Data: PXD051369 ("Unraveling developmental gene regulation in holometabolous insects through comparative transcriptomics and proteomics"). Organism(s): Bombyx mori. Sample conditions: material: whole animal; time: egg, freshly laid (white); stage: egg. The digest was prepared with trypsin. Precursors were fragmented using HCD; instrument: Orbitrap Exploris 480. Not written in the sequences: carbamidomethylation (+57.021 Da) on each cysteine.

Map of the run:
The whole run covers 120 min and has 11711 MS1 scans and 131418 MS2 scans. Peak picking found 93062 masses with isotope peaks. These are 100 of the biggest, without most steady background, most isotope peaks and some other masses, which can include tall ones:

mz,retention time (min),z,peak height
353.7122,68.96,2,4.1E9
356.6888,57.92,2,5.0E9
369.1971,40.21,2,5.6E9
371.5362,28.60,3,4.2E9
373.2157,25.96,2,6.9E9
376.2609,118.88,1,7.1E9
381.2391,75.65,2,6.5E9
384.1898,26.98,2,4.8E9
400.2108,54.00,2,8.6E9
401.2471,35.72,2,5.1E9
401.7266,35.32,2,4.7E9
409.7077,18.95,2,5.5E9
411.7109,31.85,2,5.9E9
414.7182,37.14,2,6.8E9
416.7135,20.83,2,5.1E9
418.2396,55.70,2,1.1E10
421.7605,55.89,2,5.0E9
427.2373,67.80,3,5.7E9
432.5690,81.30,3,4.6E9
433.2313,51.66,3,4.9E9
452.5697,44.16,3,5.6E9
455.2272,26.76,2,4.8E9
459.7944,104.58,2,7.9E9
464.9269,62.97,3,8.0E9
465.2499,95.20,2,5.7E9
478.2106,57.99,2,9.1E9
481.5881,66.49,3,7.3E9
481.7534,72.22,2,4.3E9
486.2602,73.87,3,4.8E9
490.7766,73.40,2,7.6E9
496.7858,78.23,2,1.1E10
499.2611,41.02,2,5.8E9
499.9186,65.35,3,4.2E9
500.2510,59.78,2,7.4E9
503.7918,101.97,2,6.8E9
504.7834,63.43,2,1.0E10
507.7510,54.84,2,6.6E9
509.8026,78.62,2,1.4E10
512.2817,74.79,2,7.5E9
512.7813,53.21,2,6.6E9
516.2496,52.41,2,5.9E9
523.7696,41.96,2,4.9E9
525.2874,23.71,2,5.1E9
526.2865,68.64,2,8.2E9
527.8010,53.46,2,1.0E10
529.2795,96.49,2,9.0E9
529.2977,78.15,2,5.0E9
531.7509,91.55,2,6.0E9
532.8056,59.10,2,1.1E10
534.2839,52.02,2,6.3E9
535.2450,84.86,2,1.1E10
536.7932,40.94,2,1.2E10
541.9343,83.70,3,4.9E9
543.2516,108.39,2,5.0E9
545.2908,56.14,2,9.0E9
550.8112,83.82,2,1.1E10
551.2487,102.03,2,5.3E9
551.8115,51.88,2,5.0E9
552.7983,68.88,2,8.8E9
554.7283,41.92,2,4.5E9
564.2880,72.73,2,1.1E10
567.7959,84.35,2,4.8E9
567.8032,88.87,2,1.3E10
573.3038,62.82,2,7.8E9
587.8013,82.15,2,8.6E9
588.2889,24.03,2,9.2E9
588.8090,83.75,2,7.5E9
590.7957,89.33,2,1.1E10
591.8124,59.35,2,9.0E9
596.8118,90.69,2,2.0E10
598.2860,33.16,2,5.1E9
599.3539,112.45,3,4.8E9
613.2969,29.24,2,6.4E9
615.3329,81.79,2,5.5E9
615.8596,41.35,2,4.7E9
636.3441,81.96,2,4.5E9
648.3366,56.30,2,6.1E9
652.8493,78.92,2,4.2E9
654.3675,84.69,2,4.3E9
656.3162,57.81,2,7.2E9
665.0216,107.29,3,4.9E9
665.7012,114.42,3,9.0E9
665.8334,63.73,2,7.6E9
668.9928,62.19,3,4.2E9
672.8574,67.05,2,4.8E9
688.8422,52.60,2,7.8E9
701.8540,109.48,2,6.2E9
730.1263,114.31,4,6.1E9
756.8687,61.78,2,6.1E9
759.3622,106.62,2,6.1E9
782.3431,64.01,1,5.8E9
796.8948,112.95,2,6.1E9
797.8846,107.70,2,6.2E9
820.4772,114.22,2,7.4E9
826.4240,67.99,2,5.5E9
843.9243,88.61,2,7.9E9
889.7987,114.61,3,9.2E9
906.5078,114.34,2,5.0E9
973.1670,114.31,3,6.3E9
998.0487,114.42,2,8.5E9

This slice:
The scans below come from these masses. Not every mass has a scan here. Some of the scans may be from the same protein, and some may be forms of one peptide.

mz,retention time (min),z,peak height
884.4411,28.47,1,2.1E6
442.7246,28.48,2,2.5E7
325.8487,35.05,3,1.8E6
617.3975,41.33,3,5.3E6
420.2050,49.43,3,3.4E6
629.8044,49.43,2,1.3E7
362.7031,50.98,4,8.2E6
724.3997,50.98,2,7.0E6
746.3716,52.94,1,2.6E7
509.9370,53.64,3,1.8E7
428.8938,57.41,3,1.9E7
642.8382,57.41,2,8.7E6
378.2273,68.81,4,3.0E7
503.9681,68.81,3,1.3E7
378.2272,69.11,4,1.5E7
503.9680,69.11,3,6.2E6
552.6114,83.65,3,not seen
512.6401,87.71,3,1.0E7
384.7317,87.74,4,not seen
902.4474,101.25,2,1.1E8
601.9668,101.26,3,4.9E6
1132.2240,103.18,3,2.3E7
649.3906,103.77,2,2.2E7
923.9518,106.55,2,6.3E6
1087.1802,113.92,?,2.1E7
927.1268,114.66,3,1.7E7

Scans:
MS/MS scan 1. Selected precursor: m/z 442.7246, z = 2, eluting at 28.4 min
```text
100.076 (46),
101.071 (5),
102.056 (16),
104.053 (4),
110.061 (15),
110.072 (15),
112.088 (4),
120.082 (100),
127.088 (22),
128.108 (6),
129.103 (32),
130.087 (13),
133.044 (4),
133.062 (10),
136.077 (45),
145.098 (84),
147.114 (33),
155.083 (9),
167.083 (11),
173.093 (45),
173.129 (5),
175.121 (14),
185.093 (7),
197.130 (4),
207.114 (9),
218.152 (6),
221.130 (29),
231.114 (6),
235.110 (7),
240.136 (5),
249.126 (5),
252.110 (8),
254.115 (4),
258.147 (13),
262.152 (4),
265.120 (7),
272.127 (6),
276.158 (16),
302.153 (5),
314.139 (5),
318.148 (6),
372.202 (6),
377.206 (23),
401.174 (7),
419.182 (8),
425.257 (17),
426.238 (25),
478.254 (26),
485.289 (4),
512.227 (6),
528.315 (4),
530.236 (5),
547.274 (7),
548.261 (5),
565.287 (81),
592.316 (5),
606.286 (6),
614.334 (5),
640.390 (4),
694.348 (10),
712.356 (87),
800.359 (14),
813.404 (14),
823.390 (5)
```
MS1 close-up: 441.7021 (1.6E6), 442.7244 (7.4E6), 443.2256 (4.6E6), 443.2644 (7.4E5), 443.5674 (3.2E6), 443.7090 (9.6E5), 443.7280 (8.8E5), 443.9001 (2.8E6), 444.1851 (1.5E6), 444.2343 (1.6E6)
Ion assignments: y1 +K 147.114, y2 +E 276.158, y3 +T 377.206, y4 +T 478.254, y5 +S 565.287, y6 +F 712.356, y7 +T 813.404, b2 +AT 173.093, y1-18 129.103, y1-17 130.087, y2-18 258.147, y5-18 547.274, y5-17 548.261, y6-18 694.348, b2-18 155.083, b3-18 302.153, a2 145.098, int. FS-28 207.114, int. TF-28 221.130, int. TF-18 231.114, int. FS 235.110, int. TF 249.126, int. STTE 419.182, imm(E) 102.056, imm(F) 120.082
Top hit: ATFSTTEK
Reliability: 0.99
Protein: Phytanoyl-CoA dioxygenase domain-containing protein 1 (A0A8R2GD98)

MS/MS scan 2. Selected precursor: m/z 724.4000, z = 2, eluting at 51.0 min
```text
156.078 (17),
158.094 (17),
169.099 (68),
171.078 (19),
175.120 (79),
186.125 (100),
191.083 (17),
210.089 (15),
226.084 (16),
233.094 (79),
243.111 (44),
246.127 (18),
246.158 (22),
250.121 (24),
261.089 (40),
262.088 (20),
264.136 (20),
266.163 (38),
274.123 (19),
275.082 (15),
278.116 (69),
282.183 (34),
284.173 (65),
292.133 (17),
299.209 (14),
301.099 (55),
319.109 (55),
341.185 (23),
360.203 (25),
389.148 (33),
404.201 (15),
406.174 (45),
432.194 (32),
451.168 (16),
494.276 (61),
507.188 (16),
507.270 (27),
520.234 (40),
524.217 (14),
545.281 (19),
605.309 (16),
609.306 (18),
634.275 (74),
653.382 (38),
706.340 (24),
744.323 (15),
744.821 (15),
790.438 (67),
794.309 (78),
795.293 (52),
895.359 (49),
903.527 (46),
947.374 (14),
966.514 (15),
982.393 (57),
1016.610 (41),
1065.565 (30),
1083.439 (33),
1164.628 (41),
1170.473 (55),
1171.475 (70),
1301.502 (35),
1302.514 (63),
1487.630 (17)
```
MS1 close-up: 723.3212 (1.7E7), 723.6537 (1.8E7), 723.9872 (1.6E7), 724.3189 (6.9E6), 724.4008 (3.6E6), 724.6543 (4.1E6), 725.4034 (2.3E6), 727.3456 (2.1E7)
Ion assignments: y2 +HK 284.173, y6 653.382, y7 +H 790.438, y8 +L 903.527, y9 +L 1016.610, b3 +GTC 319.109, b4 +I 432.194, b5 +L 545.281, b10 1065.565, b11 +V 1164.628, y2-18 266.163, b3-18 301.099, a4 404.201
Top hit: GTCILLHGNVVHK
Reliability: 0.99
Protein: Phytanoyl-CoA dioxygenase domain-containing protein 1 (A0A8R2GD98)

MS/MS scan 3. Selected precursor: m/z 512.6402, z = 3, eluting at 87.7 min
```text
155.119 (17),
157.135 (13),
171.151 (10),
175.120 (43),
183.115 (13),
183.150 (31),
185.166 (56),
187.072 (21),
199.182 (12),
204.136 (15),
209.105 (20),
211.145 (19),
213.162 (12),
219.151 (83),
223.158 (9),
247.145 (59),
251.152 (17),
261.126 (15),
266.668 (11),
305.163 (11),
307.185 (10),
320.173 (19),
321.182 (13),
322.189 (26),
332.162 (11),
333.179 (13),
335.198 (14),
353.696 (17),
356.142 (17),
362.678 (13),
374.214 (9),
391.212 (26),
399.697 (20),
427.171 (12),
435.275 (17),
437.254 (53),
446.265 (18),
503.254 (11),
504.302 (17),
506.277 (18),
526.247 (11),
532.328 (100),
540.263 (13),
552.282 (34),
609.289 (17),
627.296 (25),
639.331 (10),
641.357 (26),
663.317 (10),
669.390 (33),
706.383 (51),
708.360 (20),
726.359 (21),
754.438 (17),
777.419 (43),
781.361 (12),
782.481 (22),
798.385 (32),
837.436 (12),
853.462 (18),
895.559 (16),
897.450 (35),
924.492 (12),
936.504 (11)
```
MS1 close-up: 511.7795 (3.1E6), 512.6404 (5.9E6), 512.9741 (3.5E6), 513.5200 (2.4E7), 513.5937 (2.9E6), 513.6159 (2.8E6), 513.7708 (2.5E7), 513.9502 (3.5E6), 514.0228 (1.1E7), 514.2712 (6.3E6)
Ion assignments: y1 +R 175.120, y2 +F 322.189, y3 +I 435.275, y4 +P 532.328, y4(2+) 266.668, y5 +H 669.390, y5(2+) 335.198, y7 +LL 895.559, b2 +[+26.0157]-VG 183.115, b3 +H 320.173, b4 +A 391.212, b5 +L 504.302, b6 +H 641.357, b6(2+) 321.182, b7 +L 754.438, y2-17 305.163, a2 155.119
Top hit: [+26.0157]-VGHALHLLHPIFR
Reliability: 0.85
Protein: Phytanoyl-CoA dioxygenase domain-containing protein 1 (A0A8R2GD98)

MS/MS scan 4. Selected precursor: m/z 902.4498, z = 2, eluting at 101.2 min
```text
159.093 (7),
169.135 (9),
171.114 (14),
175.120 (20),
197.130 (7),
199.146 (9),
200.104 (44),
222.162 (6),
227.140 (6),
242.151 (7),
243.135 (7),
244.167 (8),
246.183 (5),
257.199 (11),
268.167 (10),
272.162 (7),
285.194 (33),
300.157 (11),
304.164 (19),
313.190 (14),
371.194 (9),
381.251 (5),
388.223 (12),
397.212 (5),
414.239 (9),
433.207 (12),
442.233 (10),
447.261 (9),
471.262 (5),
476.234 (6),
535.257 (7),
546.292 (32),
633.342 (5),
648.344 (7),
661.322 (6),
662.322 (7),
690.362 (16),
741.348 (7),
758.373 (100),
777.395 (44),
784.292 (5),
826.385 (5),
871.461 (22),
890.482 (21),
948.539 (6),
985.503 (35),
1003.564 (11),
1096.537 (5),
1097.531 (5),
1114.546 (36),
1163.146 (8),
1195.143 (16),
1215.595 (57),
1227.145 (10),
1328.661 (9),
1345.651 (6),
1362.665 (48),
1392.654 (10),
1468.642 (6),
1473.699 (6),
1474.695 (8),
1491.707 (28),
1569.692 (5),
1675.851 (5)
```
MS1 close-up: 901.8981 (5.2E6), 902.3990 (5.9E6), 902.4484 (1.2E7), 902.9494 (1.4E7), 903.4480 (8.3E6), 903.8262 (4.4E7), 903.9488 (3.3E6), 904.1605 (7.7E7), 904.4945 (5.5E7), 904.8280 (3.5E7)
Ion assignments: y1 +R 175.120, y2 +E 304.164, y3 +E 433.207, y4 +I 546.292, y5 +D 661.322, y6 +P 758.373, y7 +L 871.461, y8 +N 985.503, y9 +E 1114.546, y10 +T 1215.595, y11 +F 1362.665, y12 +E 1491.707, b3 +AAG 200.104, b4 +L 313.190, b5 +E 442.233, y6-17 741.348, y9-18 1096.537, y12-18 1473.699, a4 285.194, a5 414.239, int. GL 171.114, int. AGL 242.151, int. LE 243.135, int. GLE 300.157, int. AGLE 371.194, y9-18 isotope 1097.531, y12-18 isotope 1474.695
Top hit: AAGLEFTENLPDIEER
Reliability: 0.99
Protein: Phytanoyl-CoA dioxygenase domain-containing protein 1 (A0A8R2GD98)

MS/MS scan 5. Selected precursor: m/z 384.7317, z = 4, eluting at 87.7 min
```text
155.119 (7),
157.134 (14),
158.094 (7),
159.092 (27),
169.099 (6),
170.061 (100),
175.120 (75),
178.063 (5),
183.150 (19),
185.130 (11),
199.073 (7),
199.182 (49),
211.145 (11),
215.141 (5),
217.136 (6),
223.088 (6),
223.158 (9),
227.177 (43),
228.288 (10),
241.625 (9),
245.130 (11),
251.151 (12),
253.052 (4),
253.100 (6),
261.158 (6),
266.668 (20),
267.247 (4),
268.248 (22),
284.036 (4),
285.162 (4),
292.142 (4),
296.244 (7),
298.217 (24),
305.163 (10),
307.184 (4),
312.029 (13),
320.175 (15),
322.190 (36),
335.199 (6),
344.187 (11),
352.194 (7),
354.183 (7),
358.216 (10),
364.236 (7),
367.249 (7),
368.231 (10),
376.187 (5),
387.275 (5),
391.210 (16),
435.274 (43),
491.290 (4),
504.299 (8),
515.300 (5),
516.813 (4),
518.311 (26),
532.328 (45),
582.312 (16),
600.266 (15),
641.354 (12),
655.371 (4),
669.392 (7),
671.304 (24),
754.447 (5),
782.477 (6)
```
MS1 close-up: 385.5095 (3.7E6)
The same neutral mass as scan 3, in a different charge state and at about the same time. Recurring here: scan 3's b7, y1, y2, y3, y4, y4(2+), y5 and y5(2+).
Ion assignments: y1 +R 175.120, y2 +F 322.190, y3 +I 435.274, y4 +P 532.328, y4(2+) 266.668, y5 +H 669.392, y5(2+) 335.199, y6 +L 782.477, y8(2+) +HL 516.813, b3 +[+26.0157]-VGH 320.175, b4 +A 391.210, b5 +L 504.299, b6 +H 641.354, b7 +L 754.447, y1-17 158.094, y2-17 305.163, y4-17 515.300, a2 155.119, int. PIF 358.216, int. LHL 364.236
Top hit: [+26.0157]-VGHALHLLHPIFR
Reliability: 0.85
Protein: Phytanoyl-CoA dioxygenase domain-containing protein 1 (A0A8R2GD98)

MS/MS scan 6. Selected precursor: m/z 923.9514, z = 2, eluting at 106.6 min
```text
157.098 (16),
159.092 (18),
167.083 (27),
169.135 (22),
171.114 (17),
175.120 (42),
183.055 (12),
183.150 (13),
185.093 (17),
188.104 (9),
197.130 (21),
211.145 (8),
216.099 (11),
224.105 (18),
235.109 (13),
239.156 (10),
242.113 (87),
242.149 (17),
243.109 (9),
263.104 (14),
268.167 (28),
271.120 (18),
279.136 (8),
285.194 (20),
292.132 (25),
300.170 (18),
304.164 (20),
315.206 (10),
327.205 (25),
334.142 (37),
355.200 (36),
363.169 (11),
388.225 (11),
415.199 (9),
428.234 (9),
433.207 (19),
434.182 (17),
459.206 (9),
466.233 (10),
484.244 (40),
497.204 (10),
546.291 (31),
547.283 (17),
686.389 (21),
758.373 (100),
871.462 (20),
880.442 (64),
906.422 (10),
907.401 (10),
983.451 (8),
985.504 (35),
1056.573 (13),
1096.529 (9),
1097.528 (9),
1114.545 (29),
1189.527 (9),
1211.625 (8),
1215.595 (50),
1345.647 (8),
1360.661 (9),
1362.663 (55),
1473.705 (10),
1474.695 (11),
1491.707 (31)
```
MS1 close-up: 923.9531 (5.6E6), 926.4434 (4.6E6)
Against scan 4, the neutral mass is about 43.00 Da heavier. Shared peaks include scan 4's y4, y6, y7, y8, y9, y10, y11 and y12. Moved by the same mass: that scan's b3 to 243.109.
Ion assignments: y1 +R 175.120, y2 +E 304.164, y3 +E 433.207, y4 +I 546.291, y6 +PD 758.373, y7 +L 871.462, y8 +N 985.504, y9 +E 1114.545, y10 +T 1215.595, y11 +F 1362.663, y12 +E 1491.707, b3 +[+43.0058]-AAG 243.109, y3-18 415.199, y9-18 1096.529, y9-17 1097.528, y11-17 1345.647, y12-18 1473.705
Top hit: [+43.0058]-AAGLEFTENLPDIEER
Reliability: 0.75
Protein: Phytanoyl-CoA dioxygenase domain-containing protein 1 (A0A8R2GD98), if the peptide is right

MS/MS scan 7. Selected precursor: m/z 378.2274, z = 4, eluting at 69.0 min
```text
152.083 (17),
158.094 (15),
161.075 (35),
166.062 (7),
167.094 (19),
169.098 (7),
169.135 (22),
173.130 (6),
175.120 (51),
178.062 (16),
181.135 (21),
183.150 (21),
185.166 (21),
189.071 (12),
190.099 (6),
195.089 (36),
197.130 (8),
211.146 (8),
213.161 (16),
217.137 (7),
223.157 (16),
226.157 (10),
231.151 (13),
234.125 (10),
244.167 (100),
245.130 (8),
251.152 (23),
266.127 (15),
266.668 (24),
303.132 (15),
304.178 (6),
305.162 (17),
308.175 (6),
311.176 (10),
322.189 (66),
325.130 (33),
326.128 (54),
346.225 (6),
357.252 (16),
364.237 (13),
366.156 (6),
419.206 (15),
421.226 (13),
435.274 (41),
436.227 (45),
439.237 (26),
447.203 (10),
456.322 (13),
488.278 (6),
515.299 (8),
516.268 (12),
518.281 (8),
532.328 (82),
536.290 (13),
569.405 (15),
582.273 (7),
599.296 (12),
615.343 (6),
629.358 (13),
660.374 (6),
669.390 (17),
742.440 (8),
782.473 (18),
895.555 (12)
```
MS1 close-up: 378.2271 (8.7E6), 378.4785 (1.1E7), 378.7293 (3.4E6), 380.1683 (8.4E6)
Compared with scan 5, the neutral mass is about 26.02 Da lighter. The peaks in common include scan 5's y1, y2, y3, y4, y4(2+), y5 and y6. Moved by the same mass: scan 5's b6 to 615.343.
Ion assignments: y1 +R 175.120, y2 +F 322.189, y3 +I 435.274, y4 +P 532.328, y4(2+) 266.668, y5 +H 669.390, y6 +L 782.473, y7 +L 895.555, b6 615.343, b6(2+) 308.175, y1-17 158.094, y2-18 304.178, y2-17 305.162, y4-17 515.299, int. GHA 266.127, int. LHL 364.237
Top hit: VGHALHLLHPIFR
Reliability: 0.99
Protein: Phytanoyl-CoA dioxygenase domain-containing protein 1 (A0A8R2GD98)

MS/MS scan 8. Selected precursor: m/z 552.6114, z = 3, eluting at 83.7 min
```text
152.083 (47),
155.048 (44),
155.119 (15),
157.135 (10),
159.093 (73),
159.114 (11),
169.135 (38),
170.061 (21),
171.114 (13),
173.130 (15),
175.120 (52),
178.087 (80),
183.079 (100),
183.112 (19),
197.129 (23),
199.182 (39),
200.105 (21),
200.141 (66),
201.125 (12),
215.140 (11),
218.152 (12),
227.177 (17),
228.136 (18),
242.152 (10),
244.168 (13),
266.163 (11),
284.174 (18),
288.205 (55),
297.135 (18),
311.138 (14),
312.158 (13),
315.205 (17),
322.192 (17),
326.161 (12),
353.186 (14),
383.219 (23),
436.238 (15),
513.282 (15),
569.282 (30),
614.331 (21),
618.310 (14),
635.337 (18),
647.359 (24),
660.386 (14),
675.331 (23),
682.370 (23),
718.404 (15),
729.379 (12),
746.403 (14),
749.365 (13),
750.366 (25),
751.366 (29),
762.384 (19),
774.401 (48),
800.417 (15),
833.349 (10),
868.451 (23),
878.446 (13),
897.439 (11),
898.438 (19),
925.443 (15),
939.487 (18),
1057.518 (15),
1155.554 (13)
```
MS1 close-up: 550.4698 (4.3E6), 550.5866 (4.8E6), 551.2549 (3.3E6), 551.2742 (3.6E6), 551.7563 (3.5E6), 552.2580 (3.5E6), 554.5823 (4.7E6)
Ion assignments: y1 +R 175.120, y3 +HA 383.219, y5 +AD 569.282, y6 +I 682.370, y7 +W 868.451, y8 +A 939.487, y10 +SE 1155.554, b2 +NL 228.136, y14-18(2+) 762.384, a2 200.141, imm(W) 159.093
Top hit: NLSSVSEAWIADHAR
Reliability: 0.99
Protein: Protein odr-4 homolog (A0A8R2AP65)

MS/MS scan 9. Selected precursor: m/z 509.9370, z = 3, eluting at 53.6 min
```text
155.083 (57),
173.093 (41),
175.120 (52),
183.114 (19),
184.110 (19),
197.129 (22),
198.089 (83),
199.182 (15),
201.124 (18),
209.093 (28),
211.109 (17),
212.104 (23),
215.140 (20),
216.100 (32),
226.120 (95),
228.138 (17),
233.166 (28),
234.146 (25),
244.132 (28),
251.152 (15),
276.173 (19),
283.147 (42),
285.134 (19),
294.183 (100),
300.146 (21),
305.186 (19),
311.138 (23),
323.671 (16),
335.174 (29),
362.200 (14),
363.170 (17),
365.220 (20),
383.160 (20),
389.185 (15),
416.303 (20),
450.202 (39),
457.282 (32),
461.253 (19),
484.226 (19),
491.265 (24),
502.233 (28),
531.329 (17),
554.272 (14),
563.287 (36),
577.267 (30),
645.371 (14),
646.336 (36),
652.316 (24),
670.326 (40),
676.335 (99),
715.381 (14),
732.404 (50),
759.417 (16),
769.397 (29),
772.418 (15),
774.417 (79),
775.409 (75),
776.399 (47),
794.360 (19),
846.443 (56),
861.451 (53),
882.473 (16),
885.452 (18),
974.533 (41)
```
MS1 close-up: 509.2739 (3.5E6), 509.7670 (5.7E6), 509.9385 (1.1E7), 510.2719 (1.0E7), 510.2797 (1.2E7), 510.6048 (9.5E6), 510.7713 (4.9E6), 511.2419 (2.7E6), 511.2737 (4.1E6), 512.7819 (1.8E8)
Ion assignments: y1 +R 175.120, y3 +KI 416.303, y4 +D 531.329, y5 +N 645.371, y6 +S 732.404, y7 +E 861.451, y8 +L 974.533, b2 +DK 244.132, y6-17 715.381, b2-18 226.120, b3-18 389.185
Top hit: DKYFLESNDKIR
Reliability: 0.99
Protein: Phytanoyl-CoA dioxygenase domain-containing protein 1 (A0A8R2GD98)

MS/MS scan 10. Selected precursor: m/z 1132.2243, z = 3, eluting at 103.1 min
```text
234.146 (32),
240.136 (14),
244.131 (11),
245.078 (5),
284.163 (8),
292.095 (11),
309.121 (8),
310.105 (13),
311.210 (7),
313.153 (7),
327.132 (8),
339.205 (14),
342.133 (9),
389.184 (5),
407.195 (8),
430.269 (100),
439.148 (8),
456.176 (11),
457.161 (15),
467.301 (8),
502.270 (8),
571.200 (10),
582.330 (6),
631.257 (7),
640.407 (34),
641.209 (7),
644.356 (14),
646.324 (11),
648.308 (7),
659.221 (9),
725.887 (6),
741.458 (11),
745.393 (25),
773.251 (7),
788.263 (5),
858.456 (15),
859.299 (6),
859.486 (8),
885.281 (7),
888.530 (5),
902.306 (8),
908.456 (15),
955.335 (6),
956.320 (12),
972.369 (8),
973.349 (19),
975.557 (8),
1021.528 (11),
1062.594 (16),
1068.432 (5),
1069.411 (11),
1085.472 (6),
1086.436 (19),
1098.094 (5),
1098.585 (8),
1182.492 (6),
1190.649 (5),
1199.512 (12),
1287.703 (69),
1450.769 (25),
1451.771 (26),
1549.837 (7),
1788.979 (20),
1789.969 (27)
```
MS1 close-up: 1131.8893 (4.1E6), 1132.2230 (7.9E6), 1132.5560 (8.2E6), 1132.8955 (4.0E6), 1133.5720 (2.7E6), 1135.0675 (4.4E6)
Ion assignments: y2 +SK 234.146, y4 +PV 430.269, y6 +PI 640.407, y7 +T 741.458, y8 +F 888.530, y9 +S 975.557, y10 +S 1062.594, y11 +Q 1190.649, y12 +P 1287.703, y12(2+) 644.356, y13 +Y 1450.769, y13(2+) 725.887, y14 +V 1549.837, y17 +PAA 1788.979, b3 +NPD 327.132, b4 +E 456.176, b5 +D 571.200, b8 +SDE 902.306, b9 +A 973.349, b10 +L 1086.436, b11 +I 1199.512, b3-18 309.121, b3-17 310.105, b4-17 439.148, b6-17 641.209, b8-17 885.281, b9-18 955.335, b9-17 956.320, b10-17 1069.411, b11-17 1182.492, int. PAA 240.136, int. DK 244.131, int. DE 245.078, int. PVS 284.163, int. PQS 313.153, int. PAAV 339.205, int. PDE 342.133, int. YPQ 389.184, int. YDK 407.195, int. PDED 457.161, int. PAAVY 502.270, int. PQSSFT 648.308, int. PDEDSD 659.221, y13 isotope 1451.771, y17 isotope 1789.969
Top hit: NPDEDSDEALIYDKPAAVYPQSSFTPIPVSK picked at isotope +1
Reliability: 0.99
Protein: Phytanoyl-CoA dioxygenase domain-containing protein 1 (A0A8R2GD98)

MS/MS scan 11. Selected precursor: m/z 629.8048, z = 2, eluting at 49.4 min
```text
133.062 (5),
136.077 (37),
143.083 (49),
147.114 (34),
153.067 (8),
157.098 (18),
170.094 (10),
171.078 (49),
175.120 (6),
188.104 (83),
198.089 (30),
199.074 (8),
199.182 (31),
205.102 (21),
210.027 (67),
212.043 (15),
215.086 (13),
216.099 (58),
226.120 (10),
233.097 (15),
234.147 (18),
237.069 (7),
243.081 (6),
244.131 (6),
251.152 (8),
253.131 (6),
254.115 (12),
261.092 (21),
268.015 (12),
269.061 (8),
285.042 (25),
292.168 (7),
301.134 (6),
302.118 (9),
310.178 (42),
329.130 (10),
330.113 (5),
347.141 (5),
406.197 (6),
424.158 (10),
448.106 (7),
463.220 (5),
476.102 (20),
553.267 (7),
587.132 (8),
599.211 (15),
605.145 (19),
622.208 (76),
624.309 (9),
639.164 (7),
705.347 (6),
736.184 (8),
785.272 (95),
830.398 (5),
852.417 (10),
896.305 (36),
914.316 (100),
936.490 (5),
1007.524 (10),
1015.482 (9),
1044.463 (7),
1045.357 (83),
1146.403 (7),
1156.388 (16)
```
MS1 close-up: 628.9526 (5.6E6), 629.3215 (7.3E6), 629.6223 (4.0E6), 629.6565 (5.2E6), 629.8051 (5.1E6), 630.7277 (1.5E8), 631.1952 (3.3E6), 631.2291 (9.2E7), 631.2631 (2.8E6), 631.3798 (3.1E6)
Relative to scan 9, this peptide measures about 269.19 Da lighter. The peaks in common include scan 9's b2. Moved by the same mass: scan 9's y3 to 147.114 (y1 here), y6 to 463.220 (y4 here), y8 to 705.347 (y6 here).
Ion assignments: y1 +K 147.114, y4 +SND 463.220, y6 +LE 705.347, y7 +F 852.417, y8 +Y 1015.482, b2 +DK 244.131, b2-18 226.120, imm(Y) 136.077
Top hit: DKYFLESNDK
Reliability: 0.90
Protein: Phytanoyl-CoA dioxygenase domain-containing protein 1 (A0A8R2GD98)

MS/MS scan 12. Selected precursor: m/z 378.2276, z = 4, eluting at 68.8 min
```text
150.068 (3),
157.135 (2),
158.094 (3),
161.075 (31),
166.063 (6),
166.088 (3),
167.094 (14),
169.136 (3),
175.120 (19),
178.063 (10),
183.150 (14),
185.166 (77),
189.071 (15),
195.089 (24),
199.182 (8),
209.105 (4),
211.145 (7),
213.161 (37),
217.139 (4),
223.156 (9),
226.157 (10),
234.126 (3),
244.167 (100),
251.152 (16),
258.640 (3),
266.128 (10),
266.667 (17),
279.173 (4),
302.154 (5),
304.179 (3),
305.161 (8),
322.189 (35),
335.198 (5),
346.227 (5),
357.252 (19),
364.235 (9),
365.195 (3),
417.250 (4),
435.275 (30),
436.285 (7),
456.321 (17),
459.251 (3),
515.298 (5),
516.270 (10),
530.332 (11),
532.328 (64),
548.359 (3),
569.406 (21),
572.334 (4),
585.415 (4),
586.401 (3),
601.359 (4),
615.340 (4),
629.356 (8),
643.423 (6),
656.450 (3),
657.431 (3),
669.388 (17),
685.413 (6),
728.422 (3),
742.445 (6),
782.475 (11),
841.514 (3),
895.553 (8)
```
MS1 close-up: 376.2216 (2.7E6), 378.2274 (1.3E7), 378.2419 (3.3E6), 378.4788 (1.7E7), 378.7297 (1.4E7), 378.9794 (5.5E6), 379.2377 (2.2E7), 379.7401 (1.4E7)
The same precursor as scan 7 and at about the same time. The peaks in common include that scan's y1, y2, y3, y4, y4(2+), y5, y6 and y7.
Ion assignments: y1 +R 175.120, y2 +F 322.189, y3 +I 435.275, y4 +P 532.328, y4(2+) 266.667, y5 +H 669.388, y5(2+) 335.198, y6 +L 782.475, y7 +L 895.553, b4 365.195, b6 +LH 615.340, b7 +L 728.422, b8 +L 841.514, y1-17 158.094, y2-18 304.179, y2-17 305.161, y4-17 515.298, int. GHA 266.128, int. LHL 364.235, int. HALH 459.251
Top hit: VGHALHLLHPIFR
Reliability: 0.99
Protein: Phytanoyl-CoA dioxygenase domain-containing protein 1 (A0A8R2GD98)

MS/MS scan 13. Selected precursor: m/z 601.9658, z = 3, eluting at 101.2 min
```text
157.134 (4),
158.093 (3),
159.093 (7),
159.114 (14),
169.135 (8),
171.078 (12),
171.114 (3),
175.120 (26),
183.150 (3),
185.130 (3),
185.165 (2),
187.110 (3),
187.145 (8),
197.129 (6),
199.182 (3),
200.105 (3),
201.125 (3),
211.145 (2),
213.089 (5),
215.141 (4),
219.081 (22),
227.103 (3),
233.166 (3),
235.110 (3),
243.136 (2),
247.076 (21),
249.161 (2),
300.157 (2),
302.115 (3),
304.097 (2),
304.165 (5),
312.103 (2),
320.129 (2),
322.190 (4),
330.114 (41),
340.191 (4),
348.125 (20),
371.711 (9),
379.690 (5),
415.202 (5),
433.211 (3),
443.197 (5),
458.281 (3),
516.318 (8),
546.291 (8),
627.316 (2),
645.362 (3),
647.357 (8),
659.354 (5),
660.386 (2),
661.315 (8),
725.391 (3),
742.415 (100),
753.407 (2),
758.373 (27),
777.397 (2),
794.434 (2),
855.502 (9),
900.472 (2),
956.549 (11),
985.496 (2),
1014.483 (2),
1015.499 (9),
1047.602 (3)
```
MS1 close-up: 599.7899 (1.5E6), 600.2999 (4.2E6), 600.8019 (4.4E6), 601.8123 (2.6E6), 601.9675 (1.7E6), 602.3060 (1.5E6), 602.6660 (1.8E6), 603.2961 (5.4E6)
Same neutral mass as scan 4, in a different charge state and at about the same time. Shared peaks include that scan's b3, y1, y2, y3, y4, y5, y6 and y8.
Ion assignments: y1 +R 175.120, y2 +E 304.165, y3 +E 433.211, y4 +I 546.291, y5 +D 661.315, y6 +P 758.373, y6(2+) 379.690, y8 +NL 985.496, b3 +AAG 200.105, y1-17 158.093, y3-18 415.202
Top hit: AAGLEFTENLPDIEER
Reliability: 0.99
Protein: Phytanoyl-CoA dioxygenase domain-containing protein 1 (A0A8R2GD98)

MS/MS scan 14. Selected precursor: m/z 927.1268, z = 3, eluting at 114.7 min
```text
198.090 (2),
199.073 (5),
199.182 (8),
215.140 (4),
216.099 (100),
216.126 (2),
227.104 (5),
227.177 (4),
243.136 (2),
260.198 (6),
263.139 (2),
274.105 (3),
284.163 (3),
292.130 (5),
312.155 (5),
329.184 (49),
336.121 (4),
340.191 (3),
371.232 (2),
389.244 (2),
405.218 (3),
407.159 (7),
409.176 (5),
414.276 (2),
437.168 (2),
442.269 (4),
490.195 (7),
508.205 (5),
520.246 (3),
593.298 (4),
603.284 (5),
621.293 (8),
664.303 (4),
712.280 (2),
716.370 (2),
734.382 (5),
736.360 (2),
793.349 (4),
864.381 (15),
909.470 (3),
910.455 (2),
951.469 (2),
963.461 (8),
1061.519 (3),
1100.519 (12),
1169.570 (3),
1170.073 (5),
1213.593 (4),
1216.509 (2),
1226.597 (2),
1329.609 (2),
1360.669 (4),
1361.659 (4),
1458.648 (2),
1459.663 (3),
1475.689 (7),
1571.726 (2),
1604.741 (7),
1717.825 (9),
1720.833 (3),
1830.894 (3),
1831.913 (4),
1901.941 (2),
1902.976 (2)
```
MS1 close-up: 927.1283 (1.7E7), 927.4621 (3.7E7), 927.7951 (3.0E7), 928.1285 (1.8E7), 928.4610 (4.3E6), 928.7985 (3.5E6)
Ion assignments: y2 +IK 260.198, y3 +E 389.244, y5 +CD 664.303, y6 +E 793.349, y7 +A 864.381, y8 +V 963.461, y9 +H 1100.519, y10 +L 1213.593, y11 +F 1360.669, y12 +D 1475.689, y13 +E 1604.741, y14 +L 1717.825, y15 +I 1830.894, y16 +A 1901.941, y16(2+) 951.469, y18(2+) +GY 1061.519, y20(2+) +TD 1169.570, b2 +SQ 216.099, b3 +L 329.184, b4 +I 442.269, y3-18 371.232, y12-17 1458.648, b2-18 198.090, b2-17 199.073, b3-17 312.155, a4 414.276, int. LI-28 199.182, int. IT 215.140, int. LI 227.177, int. LE 243.136, int. TDG 274.105, int. GYA 292.130, int. DGY 336.121, int. GYAI 405.218, int. DGYA 407.159, int. TDGY 437.168, y20(2+) isotope 1170.073, y12-17 isotope 1459.663
Top hit: SQLITDGYAILEDFLHVAECDEIK
Reliability: 0.99
Protein: Phytanoyl-CoA dioxygenase domain-containing protein 1 (A0A8R2GD98)

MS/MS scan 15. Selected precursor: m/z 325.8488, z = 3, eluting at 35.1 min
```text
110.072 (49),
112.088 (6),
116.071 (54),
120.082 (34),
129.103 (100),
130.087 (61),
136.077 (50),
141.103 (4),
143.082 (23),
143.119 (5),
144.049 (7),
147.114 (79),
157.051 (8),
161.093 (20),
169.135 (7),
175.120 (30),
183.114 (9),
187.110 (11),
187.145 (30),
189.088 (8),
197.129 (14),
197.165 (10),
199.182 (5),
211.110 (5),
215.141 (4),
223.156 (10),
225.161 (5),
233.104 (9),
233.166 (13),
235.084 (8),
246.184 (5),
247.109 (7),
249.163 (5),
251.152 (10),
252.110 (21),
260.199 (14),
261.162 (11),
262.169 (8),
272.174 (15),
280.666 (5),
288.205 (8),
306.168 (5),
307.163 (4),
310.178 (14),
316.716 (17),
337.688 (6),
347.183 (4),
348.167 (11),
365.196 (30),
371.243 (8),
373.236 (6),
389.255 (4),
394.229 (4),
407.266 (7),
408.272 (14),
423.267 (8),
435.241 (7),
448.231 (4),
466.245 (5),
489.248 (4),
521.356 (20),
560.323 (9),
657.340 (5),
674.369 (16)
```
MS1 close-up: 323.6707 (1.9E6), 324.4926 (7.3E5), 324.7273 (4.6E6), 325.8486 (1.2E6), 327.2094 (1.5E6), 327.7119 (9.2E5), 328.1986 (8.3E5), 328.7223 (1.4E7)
Ion assignments: y1 +K 147.114, y2 +Y 310.178, y3 +I 423.267, y4 +H 560.323, y4(2+) 280.666, y5 +N 674.369, y5(2+) 337.688, y6(2+) +L 394.229, b2 +ST 189.088, y1-18 129.103, y1-17 130.087, y5-17 657.340, a2 161.093, int. LNH 365.196, int. TLNH 466.245, imm(H) 110.072, imm(Y) 136.077
Top hit: STLNHIYK
Reliability: 0.99
Protein: Protein odr-4 homolog (A0A8R2AP65)

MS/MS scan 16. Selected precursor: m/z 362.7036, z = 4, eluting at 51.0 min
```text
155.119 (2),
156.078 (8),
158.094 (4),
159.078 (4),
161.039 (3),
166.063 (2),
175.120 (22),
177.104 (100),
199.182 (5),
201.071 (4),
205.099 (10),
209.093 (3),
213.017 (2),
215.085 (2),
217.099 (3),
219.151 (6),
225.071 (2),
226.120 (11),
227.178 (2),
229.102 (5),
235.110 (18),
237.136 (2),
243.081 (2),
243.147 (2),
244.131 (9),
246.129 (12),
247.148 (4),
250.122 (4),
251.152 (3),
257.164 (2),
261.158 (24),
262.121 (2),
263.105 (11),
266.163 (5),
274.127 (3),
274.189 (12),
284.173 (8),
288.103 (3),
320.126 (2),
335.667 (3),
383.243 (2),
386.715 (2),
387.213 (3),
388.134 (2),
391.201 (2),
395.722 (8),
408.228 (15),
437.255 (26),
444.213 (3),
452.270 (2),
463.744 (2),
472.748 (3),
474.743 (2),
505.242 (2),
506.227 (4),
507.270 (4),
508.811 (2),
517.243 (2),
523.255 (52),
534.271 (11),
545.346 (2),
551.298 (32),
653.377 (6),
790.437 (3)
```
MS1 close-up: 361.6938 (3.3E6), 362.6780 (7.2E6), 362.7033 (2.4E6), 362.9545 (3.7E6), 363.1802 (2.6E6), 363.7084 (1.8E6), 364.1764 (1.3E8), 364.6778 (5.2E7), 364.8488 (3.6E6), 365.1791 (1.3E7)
The same neutral mass as scan 2, in a different charge state and at about the same time. The peaks in common include that scan's y2, y6 and y7.
Ion assignments: y2 +HK 284.173, y3 +V 383.243, y6 +GNV 653.377, y7 +H 790.437, y7(2+) 395.722, y8(2+) +L 452.270, y9(2+) +L 508.811, b2 +GT 159.078, y2-18 266.163, y7-17(2+) 387.213, b9-18(2+) 474.743
Top hit: GTCILLHGNVVHK
Reliability: 0.90
Protein: Phytanoyl-CoA dioxygenase domain-containing protein 1 (A0A8R2GD98)

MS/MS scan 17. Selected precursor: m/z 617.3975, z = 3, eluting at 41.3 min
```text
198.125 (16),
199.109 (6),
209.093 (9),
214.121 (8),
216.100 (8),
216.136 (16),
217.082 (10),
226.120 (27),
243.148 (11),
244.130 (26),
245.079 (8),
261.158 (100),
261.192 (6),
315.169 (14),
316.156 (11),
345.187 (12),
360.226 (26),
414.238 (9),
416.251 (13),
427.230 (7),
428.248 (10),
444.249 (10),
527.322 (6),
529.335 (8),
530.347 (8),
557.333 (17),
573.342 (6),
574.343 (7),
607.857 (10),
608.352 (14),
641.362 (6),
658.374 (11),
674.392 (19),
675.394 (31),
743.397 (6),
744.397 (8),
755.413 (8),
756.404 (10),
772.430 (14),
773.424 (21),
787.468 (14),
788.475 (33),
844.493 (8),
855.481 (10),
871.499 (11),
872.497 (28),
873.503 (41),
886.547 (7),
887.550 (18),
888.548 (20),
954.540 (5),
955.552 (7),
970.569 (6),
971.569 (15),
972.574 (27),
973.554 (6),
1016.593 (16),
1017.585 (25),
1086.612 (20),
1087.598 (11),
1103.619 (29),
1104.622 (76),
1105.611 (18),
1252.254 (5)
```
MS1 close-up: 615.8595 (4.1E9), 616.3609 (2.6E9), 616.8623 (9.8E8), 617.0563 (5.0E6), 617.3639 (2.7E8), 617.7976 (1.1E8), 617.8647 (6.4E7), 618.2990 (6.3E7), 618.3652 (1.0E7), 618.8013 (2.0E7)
Ion assignments: none made
Top hit: not identified
Several fragments fit a peptide of similar m/z: KSEVITNVVNK [z=2] - b2 216.136, y2 261.158, y3 360.226, b4 444.249, b5 557.333, b6 658.374, y7 787.468

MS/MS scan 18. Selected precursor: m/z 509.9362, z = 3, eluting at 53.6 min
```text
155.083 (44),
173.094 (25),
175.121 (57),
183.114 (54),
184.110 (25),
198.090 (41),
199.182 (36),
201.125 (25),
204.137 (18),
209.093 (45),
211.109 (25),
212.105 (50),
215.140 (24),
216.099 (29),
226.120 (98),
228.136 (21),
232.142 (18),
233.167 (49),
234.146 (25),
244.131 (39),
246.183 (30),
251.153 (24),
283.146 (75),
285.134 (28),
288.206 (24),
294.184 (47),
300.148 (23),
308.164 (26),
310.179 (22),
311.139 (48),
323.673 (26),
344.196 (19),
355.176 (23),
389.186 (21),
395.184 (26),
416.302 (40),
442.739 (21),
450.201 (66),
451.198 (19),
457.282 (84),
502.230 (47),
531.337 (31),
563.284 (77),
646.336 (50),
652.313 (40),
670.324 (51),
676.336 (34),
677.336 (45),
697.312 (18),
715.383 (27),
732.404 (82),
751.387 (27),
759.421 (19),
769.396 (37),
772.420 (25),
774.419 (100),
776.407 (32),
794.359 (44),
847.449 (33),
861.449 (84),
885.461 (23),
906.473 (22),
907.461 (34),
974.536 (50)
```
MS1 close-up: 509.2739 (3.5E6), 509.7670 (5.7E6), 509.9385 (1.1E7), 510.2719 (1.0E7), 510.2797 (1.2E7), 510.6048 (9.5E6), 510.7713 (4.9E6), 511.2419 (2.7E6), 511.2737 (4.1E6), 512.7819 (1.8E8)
The same precursor as scan 9 and at about the same time. Recurring here: scan 9's b2, y1, y3, y6, y7 and y8.
Ion assignments: y1 +R 175.121, y2 +I 288.206, y3 +K 416.302, y6 +SND 732.404, y7 +E 861.449, y8 +L 974.536, b2 +DK 244.131, y6-17 715.383, b2-18 226.120, b3-18 389.186
Top hit: DKYFLESNDKIR
Reliability: 0.99
Protein: Phytanoyl-CoA dioxygenase domain-containing protein 1 (A0A8R2GD98)

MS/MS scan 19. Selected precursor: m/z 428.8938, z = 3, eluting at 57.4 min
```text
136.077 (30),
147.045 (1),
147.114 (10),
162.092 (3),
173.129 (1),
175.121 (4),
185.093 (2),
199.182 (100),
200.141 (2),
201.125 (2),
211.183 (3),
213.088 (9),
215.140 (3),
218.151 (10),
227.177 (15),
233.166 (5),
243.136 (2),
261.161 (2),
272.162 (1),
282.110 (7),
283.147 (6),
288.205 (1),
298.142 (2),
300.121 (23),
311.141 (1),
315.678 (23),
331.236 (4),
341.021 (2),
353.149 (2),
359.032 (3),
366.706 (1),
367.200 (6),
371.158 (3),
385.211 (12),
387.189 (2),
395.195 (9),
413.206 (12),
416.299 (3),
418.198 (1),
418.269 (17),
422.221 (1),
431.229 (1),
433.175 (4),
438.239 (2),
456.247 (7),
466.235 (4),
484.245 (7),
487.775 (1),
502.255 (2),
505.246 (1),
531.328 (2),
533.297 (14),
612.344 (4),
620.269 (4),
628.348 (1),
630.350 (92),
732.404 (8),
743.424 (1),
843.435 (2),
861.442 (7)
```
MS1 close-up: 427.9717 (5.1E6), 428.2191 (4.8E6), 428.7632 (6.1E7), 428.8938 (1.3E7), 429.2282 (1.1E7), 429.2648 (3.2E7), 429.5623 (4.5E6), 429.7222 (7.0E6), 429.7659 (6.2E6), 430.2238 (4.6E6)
Against scan 18, this peptide measures about 243.13 Da lighter. The peaks in common include scan 18's y1, y2, y3, y6 and y7.
Ion assignments: y1 +R 175.121, y2 +I 288.205, y3 +K 416.299, y4 +D 531.328, y6 +SN 732.404, y6(2+) 366.706, y7 +E 861.442, y7(2+) 431.229, y8(2+) +L 487.775, b2 +YF 311.141, y3-17(2+) 200.141, y5-17 628.348, y7-18 843.435, y7-18(2+) 422.221, a2 283.147, imm(Y) 136.077
Top hit: YFLESNDKIR
Reliability: 0.90
Protein: Phytanoyl-CoA dioxygenase domain-containing protein 1 (A0A8R2GD98)
Probable co-eluting peptide: LIPDSIAK [z=2] - y1 147.114, y2 218.151, b2 227.177, y3 331.236, y4 418.269, y5 533.297, y6 630.350

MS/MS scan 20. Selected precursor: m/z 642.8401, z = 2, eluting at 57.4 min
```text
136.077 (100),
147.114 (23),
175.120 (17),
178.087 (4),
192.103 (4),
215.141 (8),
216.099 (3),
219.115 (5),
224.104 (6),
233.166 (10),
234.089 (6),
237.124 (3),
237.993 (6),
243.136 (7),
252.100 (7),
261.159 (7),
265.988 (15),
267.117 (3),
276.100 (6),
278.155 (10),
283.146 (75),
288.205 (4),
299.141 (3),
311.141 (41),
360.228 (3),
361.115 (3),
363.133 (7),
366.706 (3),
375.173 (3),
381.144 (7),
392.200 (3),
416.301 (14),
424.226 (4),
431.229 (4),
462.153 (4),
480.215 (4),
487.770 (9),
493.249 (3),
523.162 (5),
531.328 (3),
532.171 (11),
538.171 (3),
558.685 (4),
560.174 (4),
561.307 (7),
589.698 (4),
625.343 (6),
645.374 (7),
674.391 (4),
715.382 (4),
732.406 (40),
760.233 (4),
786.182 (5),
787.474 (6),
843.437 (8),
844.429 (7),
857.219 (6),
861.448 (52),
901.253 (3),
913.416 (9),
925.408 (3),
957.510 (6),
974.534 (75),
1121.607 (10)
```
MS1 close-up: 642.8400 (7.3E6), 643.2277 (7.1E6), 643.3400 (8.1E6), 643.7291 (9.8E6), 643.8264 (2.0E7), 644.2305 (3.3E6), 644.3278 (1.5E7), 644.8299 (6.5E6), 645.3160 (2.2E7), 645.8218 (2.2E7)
The same neutral mass as scan 19, at another charge and at about the same time. Recurring here: scan 19's y2, y3, y4, y6, y6(2+), y7, y7(2+) and y8(2+).
Ion assignments: y1 +R 175.120, y2 +I 288.205, y3 +K 416.301, y4 +D 531.328, y5 +N 645.374, y6 +S 732.406, y6(2+) 366.706, y7 +E 861.448, y7(2+) 431.229, y8 +L 974.534, y8(2+) 487.770, y9 +F 1121.607, y9(2+) 561.307, b2 +YF 311.141, b3 +L 424.226, y6-17 715.382, y7-18 843.437, y7-17 844.429, y8-17 957.510, a2 283.146, int. LE-28 215.141, int. FL-28 233.166, int. LE 243.136, int. FL 261.159, imm(Y) 136.077
Top hit: YFLESNDKIR
Reliability: 0.90
Protein: Phytanoyl-CoA dioxygenase domain-containing protein 1 (A0A8R2GD98)

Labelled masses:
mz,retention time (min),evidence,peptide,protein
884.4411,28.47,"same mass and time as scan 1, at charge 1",ATFSTTEK,Phytanoyl-CoA dioxygenase domain-containing protein 1 (A0A8R2GD98)
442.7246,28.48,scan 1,ATFSTTEK,Phytanoyl-CoA dioxygenase domain-containing protein 1 (A0A8R2GD98)
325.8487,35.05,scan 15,STLNHIYK,Protein odr-4 homolog (A0A8R2AP65)
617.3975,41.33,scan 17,unlabelled,-
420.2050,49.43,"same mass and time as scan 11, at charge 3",DKYFLESNDK,Phytanoyl-CoA dioxygenase domain-containing protein 1 (A0A8R2GD98)
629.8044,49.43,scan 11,DKYFLESNDK,Phytanoyl-CoA dioxygenase domain-containing protein 1 (A0A8R2GD98)
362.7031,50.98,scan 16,GTCILLHGNVVHK,Phytanoyl-CoA dioxygenase domain-containing protein 1 (A0A8R2GD98)
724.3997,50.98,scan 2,GTCILLHGNVVHK,Phytanoyl-CoA dioxygenase domain-containing protein 1 (A0A8R2GD98)
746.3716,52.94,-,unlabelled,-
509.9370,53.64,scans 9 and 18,DKYFLESNDKIR,Phytanoyl-CoA dioxygenase domain-containing protein 1 (A0A8R2GD98)
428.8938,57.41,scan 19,YFLESNDKIR,Phytanoyl-CoA dioxygenase domain-containing protein 1 (A0A8R2GD98)
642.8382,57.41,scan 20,YFLESNDKIR,Phytanoyl-CoA dioxygenase domain-containing protein 1 (A0A8R2GD98)
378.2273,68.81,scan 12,VGHALHLLHPIFR,Phytanoyl-CoA dioxygenase domain-containing protein 1 (A0A8R2GD98)
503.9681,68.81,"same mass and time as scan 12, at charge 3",VGHALHLLHPIFR,Phytanoyl-CoA dioxygenase domain-containing protein 1 (A0A8R2GD98)
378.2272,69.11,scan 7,VGHALHLLHPIFR,Phytanoyl-CoA dioxygenase domain-containing protein 1 (A0A8R2GD98)
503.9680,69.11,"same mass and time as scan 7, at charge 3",VGHALHLLHPIFR,Phytanoyl-CoA dioxygenase domain-containing protein 1 (A0A8R2GD98)
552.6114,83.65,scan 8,NLSSVSEAWIADHAR,Protein odr-4 homolog (A0A8R2AP65)
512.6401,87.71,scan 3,[+26.0157]-VGHALHLLHPIFR,Phytanoyl-CoA dioxygenase domain-containing protein 1 (A0A8R2GD98)
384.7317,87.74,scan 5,[+26.0157]-VGHALHLLHPIFR,Phytanoyl-CoA dioxygenase domain-containing protein 1 (A0A8R2GD98)
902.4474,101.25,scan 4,AAGLEFTENLPDIEER,Phytanoyl-CoA dioxygenase domain-containing protein 1 (A0A8R2GD98)
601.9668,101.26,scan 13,AAGLEFTENLPDIEER,Phytanoyl-CoA dioxygenase domain-containing protein 1 (A0A8R2GD98)
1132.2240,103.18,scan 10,NPDEDSDEALIYDKPAAVYPQSSFTPIPVSK picked at isotope +1,Phytanoyl-CoA dioxygenase domain-containing protein 1 (A0A8R2GD98)
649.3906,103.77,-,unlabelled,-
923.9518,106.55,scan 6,[+43.0058]-AAGLEFTENLPDIEER (uncertain),"Phytanoyl-CoA dioxygenase domain-containing protein 1 (A0A8R2GD98), if the peptide is right"
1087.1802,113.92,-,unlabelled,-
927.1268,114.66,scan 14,SQLITDGYAILEDFLHVAECDEIK,Phytanoyl-CoA dioxygenase domain-containing protein 1 (A0A8R2GD98)

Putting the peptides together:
- Scans 1, 2, 3, 4, 5, 7, 9, 10, 11, 12, 13, 14, 16, 18, 19 and 20: 9 peptides of Phytanoyl-CoA dioxygenase domain-containing protein 1 (A0A8R2GD98). These scans cover residues 51-98, 103-114, 139-151 and 240-283 of its 332 residues. Scan 6 may belong here too.
- Scans 8 and 15: 2 peptides of Protein odr-4 homolog (A0A8R2AP65). These scans cover residues 70-84 and 119-126 of its 466 residues.